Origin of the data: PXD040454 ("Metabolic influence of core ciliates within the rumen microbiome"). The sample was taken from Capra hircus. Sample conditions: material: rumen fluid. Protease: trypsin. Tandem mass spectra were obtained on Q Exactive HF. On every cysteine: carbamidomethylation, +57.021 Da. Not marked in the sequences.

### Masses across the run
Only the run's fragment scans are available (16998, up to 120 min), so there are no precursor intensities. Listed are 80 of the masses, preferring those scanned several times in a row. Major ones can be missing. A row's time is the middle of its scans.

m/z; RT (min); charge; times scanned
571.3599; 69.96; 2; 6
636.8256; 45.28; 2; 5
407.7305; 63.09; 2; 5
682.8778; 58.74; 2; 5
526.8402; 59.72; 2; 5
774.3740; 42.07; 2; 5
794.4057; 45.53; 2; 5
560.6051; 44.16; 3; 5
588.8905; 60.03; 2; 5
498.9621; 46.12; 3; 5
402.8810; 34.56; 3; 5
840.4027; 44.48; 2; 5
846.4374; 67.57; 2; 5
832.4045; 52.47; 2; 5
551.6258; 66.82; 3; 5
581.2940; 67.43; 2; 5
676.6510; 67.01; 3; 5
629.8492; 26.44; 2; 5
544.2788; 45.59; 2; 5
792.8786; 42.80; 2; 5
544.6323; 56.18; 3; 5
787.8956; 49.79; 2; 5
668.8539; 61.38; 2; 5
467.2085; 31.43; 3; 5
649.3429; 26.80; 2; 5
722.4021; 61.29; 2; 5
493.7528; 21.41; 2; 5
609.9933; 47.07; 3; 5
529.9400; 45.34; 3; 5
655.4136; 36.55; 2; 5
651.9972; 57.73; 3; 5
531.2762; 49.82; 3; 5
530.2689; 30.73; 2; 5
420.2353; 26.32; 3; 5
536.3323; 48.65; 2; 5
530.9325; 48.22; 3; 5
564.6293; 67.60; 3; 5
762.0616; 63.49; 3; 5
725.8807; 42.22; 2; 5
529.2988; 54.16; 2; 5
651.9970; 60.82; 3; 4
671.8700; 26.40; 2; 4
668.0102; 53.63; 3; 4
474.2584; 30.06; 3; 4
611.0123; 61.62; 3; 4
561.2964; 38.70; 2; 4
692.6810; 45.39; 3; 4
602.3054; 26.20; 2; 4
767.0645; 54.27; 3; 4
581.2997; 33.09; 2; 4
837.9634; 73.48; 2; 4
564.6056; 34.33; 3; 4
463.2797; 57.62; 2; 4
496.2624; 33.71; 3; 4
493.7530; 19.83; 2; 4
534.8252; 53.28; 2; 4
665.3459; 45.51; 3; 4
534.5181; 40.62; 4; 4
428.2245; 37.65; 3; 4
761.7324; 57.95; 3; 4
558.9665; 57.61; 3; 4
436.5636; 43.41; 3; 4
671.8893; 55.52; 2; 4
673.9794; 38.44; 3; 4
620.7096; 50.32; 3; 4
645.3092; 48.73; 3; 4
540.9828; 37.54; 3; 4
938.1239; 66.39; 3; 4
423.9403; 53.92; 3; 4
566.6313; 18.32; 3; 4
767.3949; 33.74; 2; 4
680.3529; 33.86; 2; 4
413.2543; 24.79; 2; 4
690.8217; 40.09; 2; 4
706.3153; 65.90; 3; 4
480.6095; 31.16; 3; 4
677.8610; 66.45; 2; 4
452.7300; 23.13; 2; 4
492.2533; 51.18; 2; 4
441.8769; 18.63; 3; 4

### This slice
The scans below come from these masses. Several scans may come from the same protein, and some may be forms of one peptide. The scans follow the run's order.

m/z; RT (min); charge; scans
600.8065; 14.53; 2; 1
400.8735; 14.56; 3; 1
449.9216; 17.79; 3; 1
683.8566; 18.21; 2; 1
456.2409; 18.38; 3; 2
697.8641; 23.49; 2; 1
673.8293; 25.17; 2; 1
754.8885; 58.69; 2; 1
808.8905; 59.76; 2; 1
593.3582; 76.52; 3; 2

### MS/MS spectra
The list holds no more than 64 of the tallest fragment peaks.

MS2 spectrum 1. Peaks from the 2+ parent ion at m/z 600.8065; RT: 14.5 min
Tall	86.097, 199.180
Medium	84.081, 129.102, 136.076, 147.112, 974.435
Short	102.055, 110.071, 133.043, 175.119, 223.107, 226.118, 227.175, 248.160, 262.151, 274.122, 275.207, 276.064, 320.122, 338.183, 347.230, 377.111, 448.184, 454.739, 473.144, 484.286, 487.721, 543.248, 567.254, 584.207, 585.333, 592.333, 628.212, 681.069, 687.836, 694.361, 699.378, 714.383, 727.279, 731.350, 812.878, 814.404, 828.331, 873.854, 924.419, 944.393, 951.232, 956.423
Matches:
1. LICDNTHVTK 0.99
What each peak is: y_1 147.11, y_2 248.16, y_3 347.23, y_4 484.29, y_5 585.33, y_6 699.38, y_7 814.40, y_8 974.44, y_8^2+ 487.72, b_2 227.18, y_1-18 129.10, y_8-18 956.42, a_2 199.18, int(IC) 274.12, int(CD) 276.06, int(THV) 338.18, imm(K-17) 84.08, imm(L/I) 86.10, imm(H) 110.07, imm(C(cam)) 133.04

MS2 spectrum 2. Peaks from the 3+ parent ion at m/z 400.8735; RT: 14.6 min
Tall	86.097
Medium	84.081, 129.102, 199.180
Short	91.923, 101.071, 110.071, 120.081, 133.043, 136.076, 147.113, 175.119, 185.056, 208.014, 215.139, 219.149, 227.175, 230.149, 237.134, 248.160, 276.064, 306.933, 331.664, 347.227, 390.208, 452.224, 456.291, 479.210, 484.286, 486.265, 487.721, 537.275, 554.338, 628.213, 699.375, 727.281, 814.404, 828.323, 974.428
The same neutral mass as scan 1, at another charge and at about the same time. The peaks in common include that scan's y_1, y_2, y_3, y_4, y_6, y_7, y_8 and y_8^2+.
Matches:
1. LICDNTHVTK 0.99
What each peak is: y_1 147.11, y_2 248.16, y_3 347.23, y_4 484.29, y_6 699.38, y_7 814.40, y_8 974.43, y_8^2+ 487.72, b_2 227.18, y_1-18 129.10, y_2-18 230.15, y_8-17^2+ 479.21, a_2 199.18, int(HV) 237.13, int(CD) 276.06, int(NTHV) 452.22, imm(K-17) 84.08, imm(L/I) 86.10, imm(H) 110.07, imm(C(cam)) 133.04

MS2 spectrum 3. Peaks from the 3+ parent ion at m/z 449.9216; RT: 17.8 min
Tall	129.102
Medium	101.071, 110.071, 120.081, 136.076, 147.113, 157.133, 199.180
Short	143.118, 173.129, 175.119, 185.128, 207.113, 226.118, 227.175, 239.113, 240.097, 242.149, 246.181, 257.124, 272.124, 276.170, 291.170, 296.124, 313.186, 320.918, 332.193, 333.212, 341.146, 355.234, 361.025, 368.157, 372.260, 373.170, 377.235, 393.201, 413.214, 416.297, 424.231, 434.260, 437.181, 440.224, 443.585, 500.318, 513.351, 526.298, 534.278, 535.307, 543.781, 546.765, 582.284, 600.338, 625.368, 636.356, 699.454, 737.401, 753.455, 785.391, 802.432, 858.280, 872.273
Matches:
1. LLQQQTTTTSVK 0.99
What each peak is: y_1 147.11, y_2 246.18, y_3 333.21, y_4 434.26, y_5 535.31, y_6 636.36, y_7 737.40, b_2 227.18, b_3 355.23, y_1-18 129.10, y_8-18^2+ 424.23, a_2 199.18, imm(Q) 101.07

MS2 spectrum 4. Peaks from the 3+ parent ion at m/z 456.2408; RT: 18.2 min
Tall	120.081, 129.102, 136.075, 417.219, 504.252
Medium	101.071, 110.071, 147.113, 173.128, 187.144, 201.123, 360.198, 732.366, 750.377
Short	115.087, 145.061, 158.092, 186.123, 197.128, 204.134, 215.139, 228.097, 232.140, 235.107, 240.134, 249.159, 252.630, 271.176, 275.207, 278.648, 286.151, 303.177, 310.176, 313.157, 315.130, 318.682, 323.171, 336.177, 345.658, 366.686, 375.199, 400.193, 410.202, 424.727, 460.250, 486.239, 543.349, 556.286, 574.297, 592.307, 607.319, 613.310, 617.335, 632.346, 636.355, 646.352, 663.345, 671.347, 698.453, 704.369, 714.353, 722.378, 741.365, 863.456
Matches:
1. KAAFSSASISGGAGR 0.99
What each peak is: y_2 232.14, y_3 303.18, y_4 360.20, y_5 417.22, y_6 504.25, y_6^2+ 252.63, y_7 617.34, y_8 704.37, b_3 271.18, b_6 592.31, b_7 663.35, b_8 750.38, b_9 863.46, y_1-17 158.09, y_3-17 286.15, y_5-17 400.19, y_6-18 486.24, b_6-18 574.30, b_7-18^2+ 323.17, b_8-18 732.37, b_8-18^2+ 366.69, a_8 722.38, int(SG) 145.06, int(SI-28) 173.13, int(SI) 201.12, int(FS) 235.11, imm(F) 120.08

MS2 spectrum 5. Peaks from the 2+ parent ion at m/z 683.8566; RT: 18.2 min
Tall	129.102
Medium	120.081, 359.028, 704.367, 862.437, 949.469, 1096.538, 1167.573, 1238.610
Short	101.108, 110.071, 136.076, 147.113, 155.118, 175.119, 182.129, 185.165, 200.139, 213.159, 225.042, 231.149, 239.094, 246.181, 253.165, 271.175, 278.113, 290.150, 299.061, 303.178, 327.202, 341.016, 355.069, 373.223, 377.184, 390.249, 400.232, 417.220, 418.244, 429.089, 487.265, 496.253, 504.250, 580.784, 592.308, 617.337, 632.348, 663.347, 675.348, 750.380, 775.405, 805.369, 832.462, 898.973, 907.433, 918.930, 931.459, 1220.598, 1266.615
The same neutral mass as scan 4, in a different charge state and at about the same time. Recurring here: that scan's b_6, b_7, b_8, y_3, y_5, y_6, y_7 and y_8.
Matches:
1. KAAFSSASISGGAGR 0.99
What each peak is: y_1 175.12, y_3 303.18, y_5 417.22, y_6 504.25, y_7 617.34, y_8 704.37, y_9 775.41, y_10 862.44, y_11 949.47, y_12 1096.54, y_13 1167.57, y_14 1238.61, b_2 200.14, b_3 271.18, b_4 418.24, b_6 592.31, b_7 663.35, b_8 750.38, y_11-18 931.46, y_14-18 1220.60, b_2-18 182.13, b_3-18 253.17, b_4-18 400.23, b_5-18 487.27, a_1 101.11, a_4 390.25, prec-17^2+ 675.35, int(AAF) 290.15, int(AAFS) 377.18, imm(F) 120.08

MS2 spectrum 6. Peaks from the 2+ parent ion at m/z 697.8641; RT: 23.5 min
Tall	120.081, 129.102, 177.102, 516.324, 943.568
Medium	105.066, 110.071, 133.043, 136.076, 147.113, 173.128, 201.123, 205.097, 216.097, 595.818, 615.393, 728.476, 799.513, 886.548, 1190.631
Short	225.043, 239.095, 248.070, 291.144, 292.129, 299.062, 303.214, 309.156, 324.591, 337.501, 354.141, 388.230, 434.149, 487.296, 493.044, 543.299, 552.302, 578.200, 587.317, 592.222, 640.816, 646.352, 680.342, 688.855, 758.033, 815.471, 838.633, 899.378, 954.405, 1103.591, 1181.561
Matches:
1. GFSCGSAIVGGVRK 0.99
What each peak is: y_1 147.11, y_2 303.21, y_5 516.32, y_6 615.39, y_7 728.48, y_8 799.51, y_9 886.55, y_10 943.57, y_11 1103.59, y_11^2+ 552.30, y_12 1190.63, y_12^2+ 595.82, b_2 205.10, b_3 292.13, y_1-18 129.10, y_11-18^2+ 543.30, b_4-18 434.15, b_6-18 578.20, a_2 177.10, prec-18^2+ 688.86, int(GSA) 216.10, int(SC) 248.07, imm(F) 120.08, imm(C(cam)) 133.04

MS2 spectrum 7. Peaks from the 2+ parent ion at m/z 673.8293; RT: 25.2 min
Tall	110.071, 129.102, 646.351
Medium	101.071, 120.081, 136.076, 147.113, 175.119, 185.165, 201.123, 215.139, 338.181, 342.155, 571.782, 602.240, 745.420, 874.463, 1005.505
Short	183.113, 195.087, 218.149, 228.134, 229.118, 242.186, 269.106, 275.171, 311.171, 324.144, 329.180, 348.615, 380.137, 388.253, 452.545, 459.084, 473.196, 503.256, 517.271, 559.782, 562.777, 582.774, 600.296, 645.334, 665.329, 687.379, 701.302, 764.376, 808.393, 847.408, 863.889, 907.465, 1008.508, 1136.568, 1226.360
Matches:
1. FGHMEVPSTVSR 0.99
What each peak is: y_1 175.12, y_6 646.35, y_7 745.42, y_8 874.46, y_9 1005.51, y_9^2+ 503.26, y_10^2+ 571.78, y_11^2+ 600.30, b_3 342.16, b_4 473.20, b_5 602.24, b_6 701.30, y_10-18^2+ 562.78, b_3-18 324.14, int(TV-18) 183.11, int(GH) 195.09, int(TV) 201.12, int(EV) 229.12, int(HM) 269.11, imm(H) 110.07, imm(F) 120.08

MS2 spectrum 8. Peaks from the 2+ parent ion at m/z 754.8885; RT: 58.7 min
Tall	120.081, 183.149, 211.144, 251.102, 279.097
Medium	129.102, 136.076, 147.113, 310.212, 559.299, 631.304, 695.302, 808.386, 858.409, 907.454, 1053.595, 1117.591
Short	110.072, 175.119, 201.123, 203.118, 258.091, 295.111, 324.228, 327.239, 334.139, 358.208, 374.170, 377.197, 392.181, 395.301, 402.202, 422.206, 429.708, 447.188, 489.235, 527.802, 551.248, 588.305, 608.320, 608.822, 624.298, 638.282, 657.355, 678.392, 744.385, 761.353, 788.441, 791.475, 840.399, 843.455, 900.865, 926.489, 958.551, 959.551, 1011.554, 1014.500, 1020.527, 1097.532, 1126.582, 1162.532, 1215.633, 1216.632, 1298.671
Matches:
1. DYLPIVLGSEM[Oxidation]QK 0.99
What each peak is: y_1 147.11, y_3 422.21, y_4 551.25, y_5 638.28, y_6 695.30, y_7 808.39, y_8 907.45, y_10 1117.59, y_10^2+ 559.30, b_2 279.10, b_3 392.18, b_4 489.24, y_1-18 129.10, y_3-64 358.21, y_6-64 631.30, y_7-64 744.39, y_8-64 843.46, y_10-64 1053.60, b_3-18 374.17, a_2 251.10, int(LP-28) 183.15, int(LP) 211.14, int(PIV) 310.21, int(LPI) 324.23, imm(Y) 136.08

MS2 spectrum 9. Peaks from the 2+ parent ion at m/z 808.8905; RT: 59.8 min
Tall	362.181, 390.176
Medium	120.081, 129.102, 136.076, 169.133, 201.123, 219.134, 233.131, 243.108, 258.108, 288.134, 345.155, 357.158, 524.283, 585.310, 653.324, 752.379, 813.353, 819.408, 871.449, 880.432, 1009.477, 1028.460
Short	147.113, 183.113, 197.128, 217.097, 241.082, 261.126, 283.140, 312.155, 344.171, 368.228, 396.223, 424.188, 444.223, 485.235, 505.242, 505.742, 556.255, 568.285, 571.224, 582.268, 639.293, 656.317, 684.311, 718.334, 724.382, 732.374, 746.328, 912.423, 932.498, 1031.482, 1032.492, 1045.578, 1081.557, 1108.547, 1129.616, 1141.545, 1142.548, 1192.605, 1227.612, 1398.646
Matches:
1. GGAGFPVCPAGGIQEVT 0.90
What each peak is: y_2 219.13, y_9 871.45, y_10 1031.48, y_12 1227.61, b_4 243.11, b_5 390.18, b_8 746.33, b_12 1028.46, b_13 1141.55, b_15 1398.65, y_2-18 201.12, b_7-18 568.29, a_5 362.18, a_8 718.33, int(PAGG) 283.14, int(PVC) 357.16, int(PAGGI) 396.22, int(PAGGIQ) 524.28, int(PVCPAG) 582.27, imm(F) 120.08, y_10 M+1 1032.49, b_13 M+1 1142.55

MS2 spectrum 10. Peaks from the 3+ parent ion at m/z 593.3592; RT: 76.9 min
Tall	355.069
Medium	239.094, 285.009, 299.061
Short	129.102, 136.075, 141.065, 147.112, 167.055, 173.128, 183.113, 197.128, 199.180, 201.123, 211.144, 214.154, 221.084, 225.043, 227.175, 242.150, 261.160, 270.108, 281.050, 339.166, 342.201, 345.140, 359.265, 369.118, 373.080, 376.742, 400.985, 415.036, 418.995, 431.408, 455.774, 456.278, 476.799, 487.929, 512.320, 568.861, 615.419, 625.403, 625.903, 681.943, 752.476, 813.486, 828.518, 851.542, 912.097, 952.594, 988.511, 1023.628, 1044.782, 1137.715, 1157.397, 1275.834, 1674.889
Matches:
1. ASEQILLATVHTLLLR 0.90
What each peak is: y_5 615.42, y_6 752.48, y_6^2+ 376.74, y_7 851.54, y_8 952.59, y_8^2+ 476.80, y_9 1023.63, y_9^2+ 512.32, y_10^2+ 568.86, y_11^2+ 625.40, y_12^2+ 681.94, b_2-18 141.07, b_3-18 270.11, y_11^2+ M+1 625.90

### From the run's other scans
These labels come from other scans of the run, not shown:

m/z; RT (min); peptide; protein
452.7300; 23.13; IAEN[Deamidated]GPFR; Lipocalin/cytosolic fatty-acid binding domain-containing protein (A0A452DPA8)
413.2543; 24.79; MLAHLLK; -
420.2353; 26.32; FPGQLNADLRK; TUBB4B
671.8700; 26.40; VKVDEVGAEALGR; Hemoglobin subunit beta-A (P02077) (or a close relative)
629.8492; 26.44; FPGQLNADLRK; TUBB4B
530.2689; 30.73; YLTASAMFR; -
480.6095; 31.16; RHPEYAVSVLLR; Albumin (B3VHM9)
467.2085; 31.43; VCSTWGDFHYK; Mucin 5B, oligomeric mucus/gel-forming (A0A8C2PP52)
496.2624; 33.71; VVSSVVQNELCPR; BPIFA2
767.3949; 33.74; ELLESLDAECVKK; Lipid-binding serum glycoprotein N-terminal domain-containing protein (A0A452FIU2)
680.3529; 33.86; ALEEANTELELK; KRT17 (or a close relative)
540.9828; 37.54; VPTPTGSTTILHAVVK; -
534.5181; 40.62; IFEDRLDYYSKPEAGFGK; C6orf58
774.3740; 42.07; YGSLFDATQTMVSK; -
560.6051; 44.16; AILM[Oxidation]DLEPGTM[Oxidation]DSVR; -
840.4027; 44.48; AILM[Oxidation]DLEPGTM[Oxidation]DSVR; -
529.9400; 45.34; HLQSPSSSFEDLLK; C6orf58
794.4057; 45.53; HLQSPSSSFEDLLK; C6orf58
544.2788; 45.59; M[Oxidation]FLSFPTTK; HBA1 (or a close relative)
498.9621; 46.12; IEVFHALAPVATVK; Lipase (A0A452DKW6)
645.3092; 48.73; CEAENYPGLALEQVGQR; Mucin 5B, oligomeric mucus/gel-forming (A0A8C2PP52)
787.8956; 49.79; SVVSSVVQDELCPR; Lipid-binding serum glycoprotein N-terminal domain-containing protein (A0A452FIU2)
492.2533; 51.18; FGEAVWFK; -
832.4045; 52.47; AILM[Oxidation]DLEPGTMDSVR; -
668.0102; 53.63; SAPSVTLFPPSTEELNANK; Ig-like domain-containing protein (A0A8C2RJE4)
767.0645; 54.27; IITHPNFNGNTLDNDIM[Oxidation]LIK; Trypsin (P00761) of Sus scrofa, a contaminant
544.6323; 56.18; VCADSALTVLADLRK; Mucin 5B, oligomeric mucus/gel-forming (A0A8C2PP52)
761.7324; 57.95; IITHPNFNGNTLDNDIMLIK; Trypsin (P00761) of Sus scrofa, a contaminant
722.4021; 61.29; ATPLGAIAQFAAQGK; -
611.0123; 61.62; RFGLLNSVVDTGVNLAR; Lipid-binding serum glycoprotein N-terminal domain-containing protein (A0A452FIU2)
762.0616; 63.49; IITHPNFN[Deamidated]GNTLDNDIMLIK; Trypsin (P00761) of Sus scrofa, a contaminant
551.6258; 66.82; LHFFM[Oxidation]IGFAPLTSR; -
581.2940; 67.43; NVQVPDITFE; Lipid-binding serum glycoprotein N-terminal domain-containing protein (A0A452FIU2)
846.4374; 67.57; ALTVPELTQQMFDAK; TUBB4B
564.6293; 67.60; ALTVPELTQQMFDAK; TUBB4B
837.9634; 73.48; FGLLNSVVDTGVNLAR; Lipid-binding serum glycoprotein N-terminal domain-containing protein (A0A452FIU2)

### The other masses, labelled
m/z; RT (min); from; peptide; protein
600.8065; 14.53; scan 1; LICDNTHVTK; LPO
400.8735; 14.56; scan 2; LICDNTHVTK; LPO
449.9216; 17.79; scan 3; LLQQQTTTTSVK; KRT4 (or a close relative)
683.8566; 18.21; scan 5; KAAFSSASISGGAGR; KRT4 (or a close relative)
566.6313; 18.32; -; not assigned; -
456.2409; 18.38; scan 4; KAAFSSASISGGAGR; KRT4 (or a close relative)
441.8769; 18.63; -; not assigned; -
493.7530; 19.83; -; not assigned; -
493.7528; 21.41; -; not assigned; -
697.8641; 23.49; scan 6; GFSCGSAIVGGVRK; KRT4 (or a close relative)
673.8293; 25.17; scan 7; FGHMEVPSTVSR; LPO
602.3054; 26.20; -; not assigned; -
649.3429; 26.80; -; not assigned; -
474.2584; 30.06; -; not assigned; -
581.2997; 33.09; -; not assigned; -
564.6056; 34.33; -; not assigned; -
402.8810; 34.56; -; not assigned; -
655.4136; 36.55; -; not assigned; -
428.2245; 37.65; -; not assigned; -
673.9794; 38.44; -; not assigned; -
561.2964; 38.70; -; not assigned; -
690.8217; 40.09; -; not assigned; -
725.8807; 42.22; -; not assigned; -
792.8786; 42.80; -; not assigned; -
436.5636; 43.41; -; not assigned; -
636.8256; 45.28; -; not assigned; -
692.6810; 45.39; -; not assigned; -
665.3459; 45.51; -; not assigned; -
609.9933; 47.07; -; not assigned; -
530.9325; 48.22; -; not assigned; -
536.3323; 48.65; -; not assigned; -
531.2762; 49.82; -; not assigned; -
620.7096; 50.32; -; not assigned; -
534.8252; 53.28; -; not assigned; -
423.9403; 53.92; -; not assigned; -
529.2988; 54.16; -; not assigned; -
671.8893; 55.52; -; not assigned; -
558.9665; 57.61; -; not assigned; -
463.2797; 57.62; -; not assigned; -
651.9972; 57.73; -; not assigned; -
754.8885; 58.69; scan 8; DYLPIVLGSEM[Oxidation]QK; LPO
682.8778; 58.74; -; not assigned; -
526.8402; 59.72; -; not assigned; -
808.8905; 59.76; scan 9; GGAGFPVCPAGGIQEVT; KRT4 (or a close relative)
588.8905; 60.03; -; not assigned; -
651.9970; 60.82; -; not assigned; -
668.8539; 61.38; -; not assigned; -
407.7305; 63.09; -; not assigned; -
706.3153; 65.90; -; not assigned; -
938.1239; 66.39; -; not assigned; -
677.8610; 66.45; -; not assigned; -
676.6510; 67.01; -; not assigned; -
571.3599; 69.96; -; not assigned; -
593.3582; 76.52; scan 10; ASEQILLATVHTLLLR; LPO

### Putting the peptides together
- Scans 1, 2, 7, 8 and 10: 4 peptides of Lactoperoxidase (LPO, A0A452E9Y6). These scans cover residues 373-388, 428-440, 466-477 and 669-678 of its 712 residues.
- Scans 3, 4, 5, 6 and 9: 4 peptides of Keratin 4 (KRT4, A0A452G800). These scans cover residues 14-41, 113-129 and 187-198 of its 555 residues.